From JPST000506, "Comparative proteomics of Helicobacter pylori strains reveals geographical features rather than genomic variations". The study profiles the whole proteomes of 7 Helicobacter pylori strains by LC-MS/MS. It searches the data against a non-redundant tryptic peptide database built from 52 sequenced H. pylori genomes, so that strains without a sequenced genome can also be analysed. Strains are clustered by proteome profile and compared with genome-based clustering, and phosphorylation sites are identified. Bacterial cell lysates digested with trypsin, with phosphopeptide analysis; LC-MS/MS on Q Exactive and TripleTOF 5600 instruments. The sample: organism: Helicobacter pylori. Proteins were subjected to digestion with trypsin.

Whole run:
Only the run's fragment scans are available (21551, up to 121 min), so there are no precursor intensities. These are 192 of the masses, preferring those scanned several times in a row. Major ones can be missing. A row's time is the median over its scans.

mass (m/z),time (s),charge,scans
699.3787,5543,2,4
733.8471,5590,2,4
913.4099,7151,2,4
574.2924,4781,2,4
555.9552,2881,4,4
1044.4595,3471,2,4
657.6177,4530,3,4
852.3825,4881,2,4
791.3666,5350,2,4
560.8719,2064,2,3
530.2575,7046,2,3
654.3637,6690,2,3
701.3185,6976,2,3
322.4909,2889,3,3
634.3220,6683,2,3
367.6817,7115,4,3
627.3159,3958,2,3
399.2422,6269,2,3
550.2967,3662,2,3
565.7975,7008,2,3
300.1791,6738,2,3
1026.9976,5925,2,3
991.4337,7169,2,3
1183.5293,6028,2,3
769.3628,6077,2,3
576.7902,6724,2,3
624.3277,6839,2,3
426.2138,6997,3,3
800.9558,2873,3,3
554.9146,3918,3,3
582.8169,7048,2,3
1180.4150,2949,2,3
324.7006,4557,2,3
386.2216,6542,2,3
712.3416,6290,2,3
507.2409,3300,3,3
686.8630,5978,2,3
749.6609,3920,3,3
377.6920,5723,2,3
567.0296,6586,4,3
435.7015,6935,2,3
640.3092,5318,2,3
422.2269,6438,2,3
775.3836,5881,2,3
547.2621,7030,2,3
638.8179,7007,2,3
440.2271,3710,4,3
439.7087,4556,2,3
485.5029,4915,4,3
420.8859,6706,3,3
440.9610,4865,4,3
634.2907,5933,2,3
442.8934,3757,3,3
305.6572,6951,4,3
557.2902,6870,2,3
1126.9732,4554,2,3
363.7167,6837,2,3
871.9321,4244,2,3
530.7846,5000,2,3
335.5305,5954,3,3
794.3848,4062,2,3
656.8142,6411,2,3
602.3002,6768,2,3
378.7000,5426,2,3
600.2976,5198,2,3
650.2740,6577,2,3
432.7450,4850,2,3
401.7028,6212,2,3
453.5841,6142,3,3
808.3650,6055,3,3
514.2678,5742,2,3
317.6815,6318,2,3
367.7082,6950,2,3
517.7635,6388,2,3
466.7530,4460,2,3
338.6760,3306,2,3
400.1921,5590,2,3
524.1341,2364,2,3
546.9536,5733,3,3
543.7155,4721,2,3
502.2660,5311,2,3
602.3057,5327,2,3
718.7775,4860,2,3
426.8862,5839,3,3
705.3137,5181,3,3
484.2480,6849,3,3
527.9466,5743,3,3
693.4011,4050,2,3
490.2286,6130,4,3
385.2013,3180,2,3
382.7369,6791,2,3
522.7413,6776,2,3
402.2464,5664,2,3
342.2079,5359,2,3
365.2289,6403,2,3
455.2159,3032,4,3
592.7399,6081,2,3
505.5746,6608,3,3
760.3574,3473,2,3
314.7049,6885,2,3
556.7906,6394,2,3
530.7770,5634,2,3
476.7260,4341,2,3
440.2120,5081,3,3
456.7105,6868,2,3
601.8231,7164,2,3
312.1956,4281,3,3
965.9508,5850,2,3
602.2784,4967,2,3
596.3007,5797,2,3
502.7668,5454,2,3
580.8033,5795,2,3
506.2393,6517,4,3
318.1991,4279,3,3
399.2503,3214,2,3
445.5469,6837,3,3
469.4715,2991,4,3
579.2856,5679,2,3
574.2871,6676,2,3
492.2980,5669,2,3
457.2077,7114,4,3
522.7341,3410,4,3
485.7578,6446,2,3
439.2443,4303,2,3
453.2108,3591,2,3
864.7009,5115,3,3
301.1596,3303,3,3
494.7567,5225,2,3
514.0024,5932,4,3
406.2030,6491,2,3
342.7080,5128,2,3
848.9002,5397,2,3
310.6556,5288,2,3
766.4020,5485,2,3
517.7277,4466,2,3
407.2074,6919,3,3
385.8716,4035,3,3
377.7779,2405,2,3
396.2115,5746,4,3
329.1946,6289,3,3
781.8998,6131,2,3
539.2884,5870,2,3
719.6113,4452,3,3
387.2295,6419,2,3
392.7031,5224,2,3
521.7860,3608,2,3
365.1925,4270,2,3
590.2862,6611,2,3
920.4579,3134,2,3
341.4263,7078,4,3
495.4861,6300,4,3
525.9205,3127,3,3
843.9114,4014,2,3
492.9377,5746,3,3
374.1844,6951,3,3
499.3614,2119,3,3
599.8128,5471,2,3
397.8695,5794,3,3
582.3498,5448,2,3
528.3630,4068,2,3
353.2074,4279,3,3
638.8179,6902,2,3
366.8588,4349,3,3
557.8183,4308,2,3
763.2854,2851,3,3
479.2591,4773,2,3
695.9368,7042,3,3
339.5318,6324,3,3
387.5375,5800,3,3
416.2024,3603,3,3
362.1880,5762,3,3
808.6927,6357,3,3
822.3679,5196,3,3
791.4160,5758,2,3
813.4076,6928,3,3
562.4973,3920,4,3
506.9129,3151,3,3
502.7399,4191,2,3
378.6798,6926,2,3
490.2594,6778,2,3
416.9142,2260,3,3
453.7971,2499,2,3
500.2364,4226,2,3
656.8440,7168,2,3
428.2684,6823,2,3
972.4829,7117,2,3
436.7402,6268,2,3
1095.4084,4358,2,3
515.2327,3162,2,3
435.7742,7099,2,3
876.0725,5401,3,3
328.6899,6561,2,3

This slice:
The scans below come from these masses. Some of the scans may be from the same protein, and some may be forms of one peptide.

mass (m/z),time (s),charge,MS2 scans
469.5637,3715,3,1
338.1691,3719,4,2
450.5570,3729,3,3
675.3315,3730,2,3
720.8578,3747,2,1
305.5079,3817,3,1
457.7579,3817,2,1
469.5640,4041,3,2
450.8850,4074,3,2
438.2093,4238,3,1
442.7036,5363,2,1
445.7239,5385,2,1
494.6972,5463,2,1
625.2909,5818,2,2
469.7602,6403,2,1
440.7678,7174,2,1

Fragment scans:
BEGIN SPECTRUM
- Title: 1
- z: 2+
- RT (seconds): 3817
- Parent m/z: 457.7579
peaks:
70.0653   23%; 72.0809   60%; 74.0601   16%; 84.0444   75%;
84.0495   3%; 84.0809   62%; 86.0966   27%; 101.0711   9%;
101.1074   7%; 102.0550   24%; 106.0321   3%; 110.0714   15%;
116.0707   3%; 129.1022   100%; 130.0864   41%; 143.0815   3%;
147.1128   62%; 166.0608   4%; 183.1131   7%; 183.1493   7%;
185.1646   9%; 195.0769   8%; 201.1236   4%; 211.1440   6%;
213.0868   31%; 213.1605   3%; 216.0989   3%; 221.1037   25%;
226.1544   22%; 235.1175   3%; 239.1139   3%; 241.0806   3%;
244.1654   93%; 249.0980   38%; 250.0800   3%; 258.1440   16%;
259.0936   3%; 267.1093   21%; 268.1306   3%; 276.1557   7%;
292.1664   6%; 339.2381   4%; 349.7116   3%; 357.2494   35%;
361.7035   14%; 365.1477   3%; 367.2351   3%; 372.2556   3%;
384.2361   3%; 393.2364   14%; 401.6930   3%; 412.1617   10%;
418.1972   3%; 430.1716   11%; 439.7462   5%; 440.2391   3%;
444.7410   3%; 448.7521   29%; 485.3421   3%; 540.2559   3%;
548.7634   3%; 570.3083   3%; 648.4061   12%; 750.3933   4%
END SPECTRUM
Putative peptide: EHYKPIK [95%]
From: Toprim domain-containing protein (C2842_05555, A0AAC8N181)
Explained peaks: imm P (70.0653) | imm E-H2O (84.0444) | imm K-NH3 (84.0809) | imm L/I (86.0966) | imm K (101.1074) | a1 (102.0550) | imm H (110.0714) | y1-H2O (129.1022) | y1-NH3 (130.0864) | y1 (147.1128) | a2 (239.1139) | b2-H2O (249.0980) | b2 (267.1093) | y3-H2O (339.2381) | y3 (357.2494) | y6++ (393.2364) | b3-H2O (412.1617) | b3 (430.1716) | p-H2O++ (448.7521) | y4 (485.3421) | b4-H2O (540.2559) | y5 (648.4061) | b6-H2O (750.3933)

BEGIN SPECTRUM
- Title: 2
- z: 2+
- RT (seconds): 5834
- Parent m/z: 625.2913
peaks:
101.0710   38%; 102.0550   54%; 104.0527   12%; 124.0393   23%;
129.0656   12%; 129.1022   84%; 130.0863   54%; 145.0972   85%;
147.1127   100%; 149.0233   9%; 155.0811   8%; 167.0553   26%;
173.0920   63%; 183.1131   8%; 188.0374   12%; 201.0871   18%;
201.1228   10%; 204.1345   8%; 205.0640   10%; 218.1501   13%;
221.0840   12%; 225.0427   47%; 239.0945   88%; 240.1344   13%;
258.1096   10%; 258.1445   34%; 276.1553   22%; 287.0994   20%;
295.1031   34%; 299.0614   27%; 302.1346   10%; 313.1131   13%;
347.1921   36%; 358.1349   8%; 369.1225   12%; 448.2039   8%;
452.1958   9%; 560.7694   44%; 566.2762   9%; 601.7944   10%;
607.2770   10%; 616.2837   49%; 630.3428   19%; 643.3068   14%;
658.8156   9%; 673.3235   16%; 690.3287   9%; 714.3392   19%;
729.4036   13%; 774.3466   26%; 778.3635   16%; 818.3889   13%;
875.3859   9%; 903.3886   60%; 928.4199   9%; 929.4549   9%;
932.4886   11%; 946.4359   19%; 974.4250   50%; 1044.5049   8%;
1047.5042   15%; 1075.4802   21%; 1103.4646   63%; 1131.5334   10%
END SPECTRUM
Putative peptide: EVREEMEAEK [99%]
From: Nitrogen fixation protein NifU (nifU, A0A1V3ABQ3)
Explained peaks: a1 (102.0550) | imm M (104.0527) | y1-H2O (129.1022) | y1-NH3 (130.0863) | y1 (147.1127) | internal EA-CO (173.0920) | internal EA (201.0871) | a2 (201.1228) | y2-H2O (258.1445) | y2 (276.1553) | y3 (347.1921) | b7++ (452.1958) | y9++ (560.7694) | y5 (607.2770) | p-H2O++ (616.2837) | b5 (643.3068) | b6 (774.3466) | b7 (903.3886) | a8 (946.4359) | b8 (974.4250) | b9 (1103.4646)

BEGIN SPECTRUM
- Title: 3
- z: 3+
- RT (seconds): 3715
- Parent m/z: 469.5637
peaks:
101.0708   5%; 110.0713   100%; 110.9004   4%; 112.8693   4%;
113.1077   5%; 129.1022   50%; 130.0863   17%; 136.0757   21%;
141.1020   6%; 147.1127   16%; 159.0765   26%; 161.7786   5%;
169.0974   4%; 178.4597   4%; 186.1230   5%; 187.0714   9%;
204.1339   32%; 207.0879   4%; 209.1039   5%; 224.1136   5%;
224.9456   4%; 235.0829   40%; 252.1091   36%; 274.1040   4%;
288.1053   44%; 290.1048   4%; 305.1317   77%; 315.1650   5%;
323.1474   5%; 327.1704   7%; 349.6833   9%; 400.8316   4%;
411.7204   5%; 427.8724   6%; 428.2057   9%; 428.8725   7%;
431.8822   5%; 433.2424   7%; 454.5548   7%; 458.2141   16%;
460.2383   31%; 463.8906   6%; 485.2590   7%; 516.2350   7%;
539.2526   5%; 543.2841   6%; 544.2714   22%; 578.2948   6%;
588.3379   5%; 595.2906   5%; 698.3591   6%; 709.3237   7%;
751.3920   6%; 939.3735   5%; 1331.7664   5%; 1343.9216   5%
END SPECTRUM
Putative peptide: unknown

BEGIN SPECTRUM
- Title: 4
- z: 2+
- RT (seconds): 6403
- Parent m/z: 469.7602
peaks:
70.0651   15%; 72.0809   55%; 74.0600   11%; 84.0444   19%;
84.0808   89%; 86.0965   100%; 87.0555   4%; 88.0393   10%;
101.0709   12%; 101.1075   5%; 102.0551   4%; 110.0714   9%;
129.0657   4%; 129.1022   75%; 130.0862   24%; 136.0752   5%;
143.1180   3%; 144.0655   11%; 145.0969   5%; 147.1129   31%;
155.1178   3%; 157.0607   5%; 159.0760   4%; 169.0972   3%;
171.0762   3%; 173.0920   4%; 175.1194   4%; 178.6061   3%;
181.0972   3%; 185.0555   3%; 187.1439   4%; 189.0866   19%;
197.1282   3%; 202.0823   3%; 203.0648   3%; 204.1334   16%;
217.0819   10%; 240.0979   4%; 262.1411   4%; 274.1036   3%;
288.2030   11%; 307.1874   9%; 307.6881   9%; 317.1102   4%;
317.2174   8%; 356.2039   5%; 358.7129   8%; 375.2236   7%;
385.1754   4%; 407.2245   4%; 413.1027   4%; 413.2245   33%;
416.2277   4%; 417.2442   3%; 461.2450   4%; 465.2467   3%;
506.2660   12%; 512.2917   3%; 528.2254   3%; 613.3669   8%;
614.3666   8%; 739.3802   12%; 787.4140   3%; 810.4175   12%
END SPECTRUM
Putative peptide: KAAGMYLGK [95%]
From: Nitrogen fixation protein NifU (nifU, A0A1V3ABQ3)
Explained peaks: imm K-NH3 (84.0808) | imm L/I (86.0965) | a1 (101.1075) | y1-H2O (129.1022) | y1-NH3 (130.0862) | imm Y (136.0752) | y1 (147.1129) | y2 (204.1334) | y3 (317.2174) | p-NH3++ (461.2450) | y7 (739.3802) | y8 (810.4175)

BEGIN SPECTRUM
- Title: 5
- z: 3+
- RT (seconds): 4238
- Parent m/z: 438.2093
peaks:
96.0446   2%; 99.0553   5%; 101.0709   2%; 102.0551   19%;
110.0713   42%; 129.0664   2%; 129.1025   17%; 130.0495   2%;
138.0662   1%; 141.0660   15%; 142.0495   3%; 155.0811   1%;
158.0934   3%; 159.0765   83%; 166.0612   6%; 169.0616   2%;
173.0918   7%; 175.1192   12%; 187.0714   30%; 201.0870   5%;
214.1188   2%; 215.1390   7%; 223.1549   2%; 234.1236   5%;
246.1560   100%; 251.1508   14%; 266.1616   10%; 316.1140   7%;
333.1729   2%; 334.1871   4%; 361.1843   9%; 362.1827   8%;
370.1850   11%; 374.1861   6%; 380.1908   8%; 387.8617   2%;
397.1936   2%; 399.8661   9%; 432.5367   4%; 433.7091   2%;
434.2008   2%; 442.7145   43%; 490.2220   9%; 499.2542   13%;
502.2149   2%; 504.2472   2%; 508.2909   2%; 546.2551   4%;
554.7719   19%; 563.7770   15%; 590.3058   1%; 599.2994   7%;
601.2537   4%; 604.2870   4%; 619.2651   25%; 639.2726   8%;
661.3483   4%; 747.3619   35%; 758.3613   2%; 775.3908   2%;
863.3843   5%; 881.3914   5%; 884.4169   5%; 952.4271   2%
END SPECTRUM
Putative peptide: DAELHKEEDAR [99%]
From: a variant or close relative of Chaperone protein DnaK (dnaK, P55994)
Explained peaks: imm E (102.0551) | imm H (110.0713) | y1-NH3 (158.0934) | a2 (159.0765) | b2-H2O (169.0616) | internal AE-CO (173.0918) | y1 (175.1192) | b2 (187.0714) | internal AE (201.0870) | internal LH-CO (223.1549) | y2 (246.1560) | internal LH (251.1508) | internal HK (266.1616) | b3 (316.1140) | y8+++ (333.1729) | y3 (361.1843) | internal ELH-H2O (362.1827) | y6++ (374.1861) | internal ELH (380.1908) | y10+++ (399.8661) | p-NH3+++ (432.5367) | y7-H2O++ (433.7091) | y7-NH3++ (434.2008) | y7++ (442.7145) | y4 (490.2220) | y8++ (499.2542) | internal KEED (502.2149) | internal ELHK (508.2909) | y9-H2O++ (554.7719) | y9++ (563.7770) | y10++ (599.2994) | y5-H2O (601.2537) | y5 (619.2651) | y6 (747.3619) | y7 (884.4169) | b8 (952.4271)

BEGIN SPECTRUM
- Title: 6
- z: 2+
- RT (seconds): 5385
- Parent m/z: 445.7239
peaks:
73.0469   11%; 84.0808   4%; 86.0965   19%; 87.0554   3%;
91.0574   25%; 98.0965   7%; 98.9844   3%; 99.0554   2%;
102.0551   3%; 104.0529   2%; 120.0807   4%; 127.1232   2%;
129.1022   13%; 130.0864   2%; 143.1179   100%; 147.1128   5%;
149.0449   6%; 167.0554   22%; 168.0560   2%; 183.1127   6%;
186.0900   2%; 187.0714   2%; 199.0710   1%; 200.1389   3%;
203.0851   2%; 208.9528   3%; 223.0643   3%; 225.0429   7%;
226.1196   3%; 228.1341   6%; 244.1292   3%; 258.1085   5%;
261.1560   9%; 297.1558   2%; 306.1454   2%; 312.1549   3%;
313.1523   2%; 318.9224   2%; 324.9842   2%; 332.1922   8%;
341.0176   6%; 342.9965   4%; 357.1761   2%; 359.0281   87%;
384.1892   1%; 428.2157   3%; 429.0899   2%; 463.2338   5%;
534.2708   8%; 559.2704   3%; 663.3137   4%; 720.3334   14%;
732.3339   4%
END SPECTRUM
Putative peptide: (+57.02)-LGEAMANK [90%]
From: Chaperone protein DnaK (dnaK, P55994)
Explained peaks: imm K-NH3 (84.0808) | imm L/I (86.0965) | imm N (87.0554) | imm E (102.0551) | imm M (104.0529) | y1-H2O (129.1022) | y1-NH3 (130.0864) | a1 (143.1179) | y1 (147.1128) | internal GE (187.0714) | a2 (200.1389) | internal AM (203.0851) | b2 (228.1341) | y2-NH3 (244.1292) | internal GEA (258.1085) | y2 (261.1560) | y3 (332.1922) | b3 (357.1761) | b4 (428.2157) | y4 (463.2338) | y5 (534.2708) | y6 (663.3137) | y7 (720.3334)

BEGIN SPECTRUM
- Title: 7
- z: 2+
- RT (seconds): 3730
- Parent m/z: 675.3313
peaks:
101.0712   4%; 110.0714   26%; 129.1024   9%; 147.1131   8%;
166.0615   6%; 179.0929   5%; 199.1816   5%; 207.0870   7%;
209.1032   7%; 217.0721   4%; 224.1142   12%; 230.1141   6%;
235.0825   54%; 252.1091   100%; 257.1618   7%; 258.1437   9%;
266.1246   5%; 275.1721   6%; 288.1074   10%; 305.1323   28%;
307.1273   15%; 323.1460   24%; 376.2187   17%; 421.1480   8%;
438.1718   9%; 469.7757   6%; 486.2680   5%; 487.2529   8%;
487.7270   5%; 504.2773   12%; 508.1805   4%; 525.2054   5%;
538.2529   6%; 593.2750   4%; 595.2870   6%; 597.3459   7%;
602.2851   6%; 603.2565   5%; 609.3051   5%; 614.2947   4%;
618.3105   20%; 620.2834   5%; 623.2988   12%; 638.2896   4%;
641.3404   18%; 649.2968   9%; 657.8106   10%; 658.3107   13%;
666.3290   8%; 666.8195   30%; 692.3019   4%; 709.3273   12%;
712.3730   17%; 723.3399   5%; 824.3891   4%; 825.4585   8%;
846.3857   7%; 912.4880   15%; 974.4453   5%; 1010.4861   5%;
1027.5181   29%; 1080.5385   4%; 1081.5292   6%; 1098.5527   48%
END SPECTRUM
Putative peptide: NHADSLAHQTQK [99%]
From: Chaperone protein DnaK (dnaK, P55994)
Explained peaks: imm Q (101.0712) | imm H (110.0714) | y1-H2O (129.1024) | y1 (147.1131) | internal HA (209.1032) | a2 (224.1142) | internal QT (230.1141) | b2-NH3 (235.0825) | b2 (252.1091) | y2-H2O (257.1618) | y2-NH3 (258.1437) | internal HQ (266.1246) | y2 (275.1721) | b3-H2O (305.1323) | b3 (323.1460) | y3 (376.2187) | b4-NH3 (421.1480) | b4 (438.1718) | y4-H2O (486.2680) | y4-NH3 (487.2529) | b9++ (487.7270) | y4 (504.2773) | b5-NH3 (508.1805) | b5 (525.2054) | b10++ (538.2529) | b11-H2O++ (593.2750) | b11++ (602.2851) | y11-H2O++ (609.3051) | y11++ (618.3105) | b6-H2O (620.2834) | b6 (638.2896) | y5 (641.3404) | p-H2O++ (666.3290) | p-NH3++ (666.8195) | b7-NH3 (692.3019) | b7 (709.3273) | y6 (712.3730) | y7 (825.4585) | b8 (846.3857) | y8 (912.4880) | b9 (974.4453) | y9-NH3 (1010.4861) | y9 (1027.5181) | y10-H2O (1080.5385) | y10-NH3 (1081.5292) | y10 (1098.5527)

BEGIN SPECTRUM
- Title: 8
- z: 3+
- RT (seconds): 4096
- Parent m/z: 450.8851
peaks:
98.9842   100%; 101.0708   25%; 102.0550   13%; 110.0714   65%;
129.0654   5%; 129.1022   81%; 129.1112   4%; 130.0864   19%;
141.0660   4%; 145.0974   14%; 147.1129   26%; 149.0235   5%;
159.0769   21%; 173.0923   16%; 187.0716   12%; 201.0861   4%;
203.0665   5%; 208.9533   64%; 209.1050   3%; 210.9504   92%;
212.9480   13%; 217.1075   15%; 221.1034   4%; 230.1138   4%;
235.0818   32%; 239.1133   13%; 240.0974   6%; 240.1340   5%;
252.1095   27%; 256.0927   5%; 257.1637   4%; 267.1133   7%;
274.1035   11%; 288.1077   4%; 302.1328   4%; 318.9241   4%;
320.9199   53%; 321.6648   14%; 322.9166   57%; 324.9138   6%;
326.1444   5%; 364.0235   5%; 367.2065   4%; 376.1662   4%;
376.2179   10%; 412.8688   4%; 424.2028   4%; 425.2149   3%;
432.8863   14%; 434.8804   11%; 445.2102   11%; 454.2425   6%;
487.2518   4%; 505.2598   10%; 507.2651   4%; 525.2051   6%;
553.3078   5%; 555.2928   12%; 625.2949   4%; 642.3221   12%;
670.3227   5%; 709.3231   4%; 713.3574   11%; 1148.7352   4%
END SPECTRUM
Against scan 7, the neutral mass is about 0.99 Da heavier. Recurring here: scan 7's b2, b5, b7, y1 and y3. Shifted by that mass: that scan's y4 to 505.2598, y5 to 642.3221, y6 to 713.3574.
Putative peptide: NHADSLAHQ(+0.98)TQK [95%]
From: Chaperone protein DnaK (dnaK, P55994)
Explained peaks: imm Q (101.0708) | imm H (110.0714) | y1-H2O (129.1022) | y1-NH3 (130.0864) | y1 (147.1129) | b2-NH3 (235.0818) | b2 (252.1095) | internal ADS-H2O (256.0927) | internal ADS (274.1035) | y5++ (321.6648) | y3 (376.2179) | y11+++ (412.8688) | p-NH3+++ (445.2102) | y4-H2O (487.2518) | y4 (505.2598) | b5 (525.2051) | y5-NH3 (625.2949) | y5 (642.3221) | b7 (709.3231) | y6 (713.3574)

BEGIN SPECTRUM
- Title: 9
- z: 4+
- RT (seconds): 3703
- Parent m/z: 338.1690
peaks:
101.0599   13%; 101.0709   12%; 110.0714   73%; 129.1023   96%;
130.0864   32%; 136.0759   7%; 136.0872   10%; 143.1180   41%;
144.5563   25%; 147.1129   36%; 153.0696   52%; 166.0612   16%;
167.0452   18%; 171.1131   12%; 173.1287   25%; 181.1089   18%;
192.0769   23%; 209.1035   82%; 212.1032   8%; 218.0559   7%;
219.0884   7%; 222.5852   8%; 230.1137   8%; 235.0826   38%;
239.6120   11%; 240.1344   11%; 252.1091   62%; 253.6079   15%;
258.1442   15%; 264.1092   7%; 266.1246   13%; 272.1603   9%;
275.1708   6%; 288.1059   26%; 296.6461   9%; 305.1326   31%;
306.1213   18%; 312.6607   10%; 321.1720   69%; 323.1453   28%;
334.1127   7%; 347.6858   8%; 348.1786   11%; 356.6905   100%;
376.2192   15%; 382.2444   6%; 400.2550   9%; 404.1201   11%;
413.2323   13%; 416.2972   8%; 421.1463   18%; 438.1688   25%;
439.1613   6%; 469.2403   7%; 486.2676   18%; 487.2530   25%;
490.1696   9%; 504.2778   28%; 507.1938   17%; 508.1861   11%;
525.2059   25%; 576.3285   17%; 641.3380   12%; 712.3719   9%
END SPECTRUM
Same neutral mass as scan 7, at another charge and at about the same time. Shared peaks include scan 7's b4, b5, y1, y2, y3, y4, y5 and y6.
Putative peptide: NHADSLAHQTQK [99%]
From: Chaperone protein DnaK (dnaK, P55994)
Explained peaks: imm Q (101.0709) | imm H (110.0714) | y1-H2O (129.1023) | y1-NH3 (130.0864) | y1 (147.1129) | b3-H2O++ (153.0696) | internal HA-CO (181.1089) | internal HA (209.1035) | internal QT-H2O (212.1032) | internal QT (230.1137) | b2-NH3 (235.0826) | b2 (252.1091) | y2-NH3 (258.1442) | internal HQ (266.1246) | internal SLA (272.1603) | y2 (275.1708) | b3-H2O (305.1326) | b3-NH3 (306.1213) | y5-NH3++ (312.6607) | y5++ (321.1720) | b3 (323.1453) | y6-H2O++ (347.6858) | y6-NH3++ (348.1786) | y6++ (356.6905) | y3 (376.2192) | y7++ (413.2323) | b4-NH3 (421.1463) | b4 (438.1688) | y4-H2O (486.2676) | y4-NH3 (487.2530) | y4 (504.2778) | b5-H2O (507.1938) | b5 (525.2059) | y5 (641.3380) | y6 (712.3719)

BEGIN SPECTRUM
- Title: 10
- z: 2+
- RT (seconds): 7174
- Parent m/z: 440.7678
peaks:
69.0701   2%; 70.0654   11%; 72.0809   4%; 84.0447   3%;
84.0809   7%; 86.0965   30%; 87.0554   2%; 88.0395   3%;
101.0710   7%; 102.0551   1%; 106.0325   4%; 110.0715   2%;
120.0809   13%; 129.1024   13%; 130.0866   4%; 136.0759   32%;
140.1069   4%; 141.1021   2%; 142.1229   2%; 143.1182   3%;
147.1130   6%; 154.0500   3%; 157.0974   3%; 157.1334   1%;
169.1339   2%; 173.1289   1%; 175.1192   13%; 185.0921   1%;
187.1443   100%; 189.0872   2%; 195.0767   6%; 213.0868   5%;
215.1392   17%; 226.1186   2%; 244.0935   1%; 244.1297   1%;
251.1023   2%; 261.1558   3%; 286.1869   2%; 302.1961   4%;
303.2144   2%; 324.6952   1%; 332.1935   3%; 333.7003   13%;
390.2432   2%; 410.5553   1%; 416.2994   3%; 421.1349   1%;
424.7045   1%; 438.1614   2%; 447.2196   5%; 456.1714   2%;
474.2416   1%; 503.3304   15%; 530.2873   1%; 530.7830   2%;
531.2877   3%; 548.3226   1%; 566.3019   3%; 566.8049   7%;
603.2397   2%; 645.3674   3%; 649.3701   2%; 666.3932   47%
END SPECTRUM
Putative peptide: TIYSIKR [95%]
From: Chaperone protein DnaK (dnaK, P55994)
Explained peaks: imm K-NH3 (84.0809) | imm L/I (86.0965) | imm Y (136.0759) | y1 (175.1192) | a2 (187.1443) | b2 (215.1392) | internal YS (251.1023) | y2-NH3 (286.1869) | y2 (303.2144) | y5-H2O++ (324.6952) | y5++ (333.7003) | y6++ (390.2432) | y3 (416.2994) | b4-H2O (447.2196) | y4 (503.3304) | y5-NH3 (649.3701) | y5 (666.3932)

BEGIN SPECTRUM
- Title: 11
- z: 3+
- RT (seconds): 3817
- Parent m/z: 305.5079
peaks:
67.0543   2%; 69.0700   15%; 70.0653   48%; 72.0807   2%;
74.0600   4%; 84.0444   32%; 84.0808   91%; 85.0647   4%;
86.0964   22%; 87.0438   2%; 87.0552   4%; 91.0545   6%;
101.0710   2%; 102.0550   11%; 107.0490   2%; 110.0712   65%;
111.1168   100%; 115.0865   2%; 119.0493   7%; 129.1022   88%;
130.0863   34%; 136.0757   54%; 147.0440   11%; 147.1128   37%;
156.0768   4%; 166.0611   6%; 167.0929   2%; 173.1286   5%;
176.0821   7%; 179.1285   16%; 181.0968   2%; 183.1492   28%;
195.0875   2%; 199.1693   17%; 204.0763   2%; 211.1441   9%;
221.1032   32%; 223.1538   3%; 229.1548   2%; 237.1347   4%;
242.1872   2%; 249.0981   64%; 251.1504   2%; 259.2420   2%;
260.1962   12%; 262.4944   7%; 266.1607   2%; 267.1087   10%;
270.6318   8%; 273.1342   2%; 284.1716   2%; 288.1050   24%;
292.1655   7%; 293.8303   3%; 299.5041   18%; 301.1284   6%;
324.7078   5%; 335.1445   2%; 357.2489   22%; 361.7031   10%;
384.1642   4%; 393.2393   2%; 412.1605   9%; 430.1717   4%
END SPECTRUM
Same neutral mass as scan 1, at another charge and at about the same time. Recurring here: that scan's b2, b3, y1, y3 and y6++.
Putative peptide: EHYKPIK [99%]
From: Toprim domain-containing protein (C2842_05555, A0AAC8N181)
Explained peaks: imm P (70.0653) | y1++ (74.0600) | imm E-H2O (84.0444) | imm K-NH3 (84.0808) | imm L/I (86.0964) | a1 (102.0550) | imm H (110.0712) | y1-H2O (129.1022) | y1-NH3 (130.0863) | imm Y (136.0757) | y1 (147.1128) | y3++ (179.1285) | internal PI-CO (183.1492) | internal PI (211.1441) | y2-H2O (242.1872) | b2-H2O (249.0981) | y2 (260.1962) | y6+++ (262.4944) | b2 (267.1087) | b4-H2O++ (270.6318) | internal HY-CO (273.1342) | internal YK (292.1655) | p-H2O+++ (299.5041) | internal HY (301.1284) | y5++ (324.7078) | y3 (357.2489) | y6++ (393.2393) | b3-H2O (412.1605) | b3 (430.1717)

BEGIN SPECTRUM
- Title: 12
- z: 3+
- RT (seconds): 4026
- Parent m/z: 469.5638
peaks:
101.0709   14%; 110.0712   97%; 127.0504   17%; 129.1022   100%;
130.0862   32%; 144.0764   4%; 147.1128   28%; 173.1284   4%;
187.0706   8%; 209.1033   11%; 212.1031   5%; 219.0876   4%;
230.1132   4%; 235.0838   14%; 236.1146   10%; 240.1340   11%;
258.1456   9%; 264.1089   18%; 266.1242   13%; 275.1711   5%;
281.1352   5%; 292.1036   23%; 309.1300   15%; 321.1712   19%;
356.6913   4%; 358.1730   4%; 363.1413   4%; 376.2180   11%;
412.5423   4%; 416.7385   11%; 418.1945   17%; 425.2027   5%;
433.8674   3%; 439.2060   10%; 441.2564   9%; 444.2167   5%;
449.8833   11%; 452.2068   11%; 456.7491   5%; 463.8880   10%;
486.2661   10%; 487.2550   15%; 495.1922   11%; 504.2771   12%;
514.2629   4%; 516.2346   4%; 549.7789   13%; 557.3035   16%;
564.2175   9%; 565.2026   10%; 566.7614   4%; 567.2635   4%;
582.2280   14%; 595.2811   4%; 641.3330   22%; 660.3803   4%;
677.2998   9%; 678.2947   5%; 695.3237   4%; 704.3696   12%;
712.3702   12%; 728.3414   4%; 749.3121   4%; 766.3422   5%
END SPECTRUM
Putative peptide: NH(+57.02)ADSLAHQTQK [45%] / (+57.02)-NHADSLAHQTQK [25%]
From: Chaperone protein DnaK (dnaK, P55994), if the peptide is right
Explained peaks, assuming the first: imm Q (101.0709) | imm H (110.0712) | y1-H2O (129.1022) | y1-NH3 (130.0862) | y1 (147.1128) | internal AD (187.0706) | internal AH (209.1033) | internal QT-H2O (212.1031) | internal QT (230.1132) | y2-NH3 (258.1456) | internal H(+57.02)A (266.1242) | y2 (275.1711) | a2 (281.1352) | b2-NH3 (292.1036) | b2 (309.1300) | y5++ (321.1712) | y6++ (356.6913) | internal QTQ (358.1730) | b3-NH3 (363.1413) | y3 (376.2180) | b8++ (452.2068) | y8++ (456.7491) | p-NH3+++ (463.8880) | y4-H2O (486.2661) | y4-NH3 (487.2550) | b4 (495.1922) | y4 (504.2771) | y9++ (514.2629) | b9++ (516.2346) | y10++ (549.7789) | b5-H2O (564.2175) | b5-NH3 (565.2026) | b10++ (566.7614) | b10++ isotope (567.2635) | b5 (582.2280) | y5 (641.3330) | b6-H2O (677.2998) | y6 (712.3702) | b7-NH3 (749.3121) | b7 (766.3422)

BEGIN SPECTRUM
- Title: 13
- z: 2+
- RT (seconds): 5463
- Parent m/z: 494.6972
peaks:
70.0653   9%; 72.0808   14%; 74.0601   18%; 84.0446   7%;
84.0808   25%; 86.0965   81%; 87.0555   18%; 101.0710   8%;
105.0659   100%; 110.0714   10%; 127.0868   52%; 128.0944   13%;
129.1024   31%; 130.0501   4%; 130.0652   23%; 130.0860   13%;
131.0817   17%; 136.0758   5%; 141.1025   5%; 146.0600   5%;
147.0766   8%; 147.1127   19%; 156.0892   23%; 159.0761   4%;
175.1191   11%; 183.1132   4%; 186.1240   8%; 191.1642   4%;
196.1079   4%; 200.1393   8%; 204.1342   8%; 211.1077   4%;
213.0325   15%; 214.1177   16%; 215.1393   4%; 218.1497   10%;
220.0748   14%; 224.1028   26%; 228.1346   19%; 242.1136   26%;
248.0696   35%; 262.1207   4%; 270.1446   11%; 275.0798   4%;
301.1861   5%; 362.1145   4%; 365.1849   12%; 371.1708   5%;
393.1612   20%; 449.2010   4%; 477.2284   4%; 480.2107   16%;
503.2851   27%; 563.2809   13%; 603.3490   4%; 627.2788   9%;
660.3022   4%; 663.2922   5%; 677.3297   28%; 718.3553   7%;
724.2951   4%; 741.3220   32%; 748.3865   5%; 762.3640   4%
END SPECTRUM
Putative peptide: SC(+57.02)NFDM(+15.99)AK [99%]
From: Putative beta-lactamase HcpE (hcpE, O25021)
Explained peaks: imm K-NH3 (84.0808) | imm N (87.0555) | y1-H2O (129.1024) | y1-NH3 (130.0860) | y1 (147.1127) | y2-H2O (200.1393) | y2 (218.1497) | a2 (220.0748) | b2 (248.0696) | y3-CH4SO (301.1861) | b3 (362.1145) | y3 (365.1849) | y4 (480.2107) | y5-CH4SO (563.2809) | y5 (627.2788) | y6-NH3 (724.2951) | y6 (741.3220)

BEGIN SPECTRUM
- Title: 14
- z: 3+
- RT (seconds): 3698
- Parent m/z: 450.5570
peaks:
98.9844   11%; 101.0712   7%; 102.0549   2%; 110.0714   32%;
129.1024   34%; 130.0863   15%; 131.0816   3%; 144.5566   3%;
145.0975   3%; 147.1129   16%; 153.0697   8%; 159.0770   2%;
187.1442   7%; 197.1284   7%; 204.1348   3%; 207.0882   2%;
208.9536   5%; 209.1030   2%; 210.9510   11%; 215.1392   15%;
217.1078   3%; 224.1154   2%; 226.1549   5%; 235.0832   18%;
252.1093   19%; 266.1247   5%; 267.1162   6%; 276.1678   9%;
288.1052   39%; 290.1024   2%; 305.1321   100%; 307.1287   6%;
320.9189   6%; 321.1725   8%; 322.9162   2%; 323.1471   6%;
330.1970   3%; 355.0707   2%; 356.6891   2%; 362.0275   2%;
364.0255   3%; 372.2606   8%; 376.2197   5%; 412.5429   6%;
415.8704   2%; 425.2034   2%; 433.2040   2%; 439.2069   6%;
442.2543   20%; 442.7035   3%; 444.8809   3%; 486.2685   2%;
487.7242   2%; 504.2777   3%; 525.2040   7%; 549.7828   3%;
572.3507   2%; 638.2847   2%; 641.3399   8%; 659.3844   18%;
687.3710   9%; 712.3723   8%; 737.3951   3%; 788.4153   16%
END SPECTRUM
The same neutral mass as scan 7, at another charge. The peaks in common include scan 7's b5, b6, b9++, y1, y3, y4, y5 and y6.
Putative peptide: NHADSLAHQTQK [99%]
From: Chaperone protein DnaK (dnaK, P55994)
Explained peaks: imm Q (101.0712) | imm H (110.0714) | y1-H2O (129.1024) | y1-NH3 (130.0863) | y1 (147.1129) | b3-H2O++ (153.0697) | internal HA (209.1030) | a2 (224.1154) | b2-NH3 (235.0832) | b2 (252.1093) | internal HQ (266.1247) | b3-H2O (305.1321) | y5++ (321.1725) | b3 (323.1471) | y6++ (356.6891) | y3 (376.2197) | y11+++ (412.5429) | p-NH3+++ (444.8809) | y4-H2O (486.2685) | b9++ (487.7242) | y4 (504.2777) | b5 (525.2040) | y10++ (549.7828) | b6 (638.2847) | y5 (641.3399) | y6 (712.3723)

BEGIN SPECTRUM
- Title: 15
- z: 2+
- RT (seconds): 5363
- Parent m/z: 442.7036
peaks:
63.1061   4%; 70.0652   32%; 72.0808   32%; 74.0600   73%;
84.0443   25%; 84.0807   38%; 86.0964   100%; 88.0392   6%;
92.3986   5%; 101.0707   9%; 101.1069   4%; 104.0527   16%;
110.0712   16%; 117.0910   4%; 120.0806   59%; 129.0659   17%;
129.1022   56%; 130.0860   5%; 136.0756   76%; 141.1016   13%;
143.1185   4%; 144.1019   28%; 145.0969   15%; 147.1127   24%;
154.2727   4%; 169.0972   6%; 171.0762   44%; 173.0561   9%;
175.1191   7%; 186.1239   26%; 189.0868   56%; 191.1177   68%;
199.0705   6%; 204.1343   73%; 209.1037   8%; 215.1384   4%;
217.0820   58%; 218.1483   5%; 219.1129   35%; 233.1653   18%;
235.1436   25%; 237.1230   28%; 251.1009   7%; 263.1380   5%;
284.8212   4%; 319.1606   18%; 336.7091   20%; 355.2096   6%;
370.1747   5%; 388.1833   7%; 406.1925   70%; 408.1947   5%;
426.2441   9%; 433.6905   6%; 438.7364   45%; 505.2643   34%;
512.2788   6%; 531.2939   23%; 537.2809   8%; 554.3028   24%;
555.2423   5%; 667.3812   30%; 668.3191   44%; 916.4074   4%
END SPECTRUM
Putative peptide: TDYVSDGK [99%]
From: Hydroxyethylthiazole kinase (thiM, O25516)
Explained peaks: imm V (72.0808) | a1 (74.0600) | imm K-NH3 (84.0807) | imm D (88.0392) | imm K (101.1069) | y1-H2O (129.1022) | y1-NH3 (130.0860) | imm Y (136.0756) | y1 (147.1127) | y2-H2O (186.1239) | a2 (189.0868) | b2-H2O (199.0705) | y2 (204.1343) | b2 (217.0820) | y3 (319.1606) | y4-H2O (388.1833) | y4 (406.1925) | y5 (505.2643) | y6 (668.3191)
Looks chimeric with: AFIQAHAK (2+), giving y2 (218.1483) | b2 (219.1129) | y3 (355.2096) | y4 (426.2441) | b5 (531.2939) | y5 (554.3028)

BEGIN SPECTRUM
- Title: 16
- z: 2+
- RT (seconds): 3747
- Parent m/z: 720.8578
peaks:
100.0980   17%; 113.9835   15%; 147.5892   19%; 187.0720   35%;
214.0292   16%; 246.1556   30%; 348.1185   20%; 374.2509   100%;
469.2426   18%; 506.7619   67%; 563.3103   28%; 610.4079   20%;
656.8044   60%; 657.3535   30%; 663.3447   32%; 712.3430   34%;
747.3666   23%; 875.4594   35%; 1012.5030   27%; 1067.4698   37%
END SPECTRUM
Compared with scan 5, the neutral mass is about 128.09 Da heavier. Shared peaks include that scan's b2. Shifted by that mass, divided by the ion's charge: that scan's y2 to 374.2509 (y3 here), y5 to 747.3666 (y6 here), y6 to 875.4594 (y7 here), y7++ to 506.7619 (y8++ here), y8++ to 563.3103 (y9++ here).
Putative peptide: DAELHKEEDARK [99%]
From: a variant or close relative of Chaperone protein DnaK (dnaK, P55994)
Explained peaks: b2 (187.0720) | y3 (374.2509) | y8++ (506.7619) | y9++ (563.3103) | y11++ (663.3447) | p-NH3++ (712.3430) | y6 (747.3666) | y7 (875.4594) | b9 (1067.4698)

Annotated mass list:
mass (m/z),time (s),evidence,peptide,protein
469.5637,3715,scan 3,unknown,-
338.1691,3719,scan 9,NHADSLAHQTQK,dnaK
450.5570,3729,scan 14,NHADSLAHQTQK,dnaK
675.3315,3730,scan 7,NHADSLAHQTQK,dnaK
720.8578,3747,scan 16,DAELHKEEDARK,a variant or close relative of dnaK
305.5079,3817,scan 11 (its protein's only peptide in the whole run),EHYKPIK,Toprim domain-containing protein (A0AAC8N181) (rests on one peptide)
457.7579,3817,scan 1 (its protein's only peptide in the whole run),EHYKPIK,Toprim domain-containing protein (A0AAC8N181) (rests on one peptide)
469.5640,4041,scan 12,NH(+57.02)ADSLAHQTQK (only a guess),"dnaK, if the peptide is right"
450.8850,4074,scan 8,NHADSLAHQ(+0.98)TQK,dnaK
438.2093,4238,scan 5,DAELHKEEDAR,a variant or close relative of dnaK
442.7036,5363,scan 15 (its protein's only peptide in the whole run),TDYVSDGK,thiM (rests on one peptide)
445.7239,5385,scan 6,(+57.02)-LGEAMANK,dnaK
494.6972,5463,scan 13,SC(+57.02)NFDM(+15.99)AK,hcpE
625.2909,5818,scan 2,EVREEMEAEK,nifU
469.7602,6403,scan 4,KAAGMYLGK,nifU
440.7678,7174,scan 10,TIYSIKR,dnaK

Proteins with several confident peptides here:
- Scans 2 and 4: 2 peptides of Nitrogen fixation protein NifU (nifU, A0A1V3ABQ3). These scans cover residues 141-149 and 218-227 of its 326 residues.
- Scans 5, 6, 7, 8, 9, 10, 14 and 16: 5 peptides of Chaperone protein DnaK (dnaK, P55994) or of its close relatives. Scan 12 may belong here too.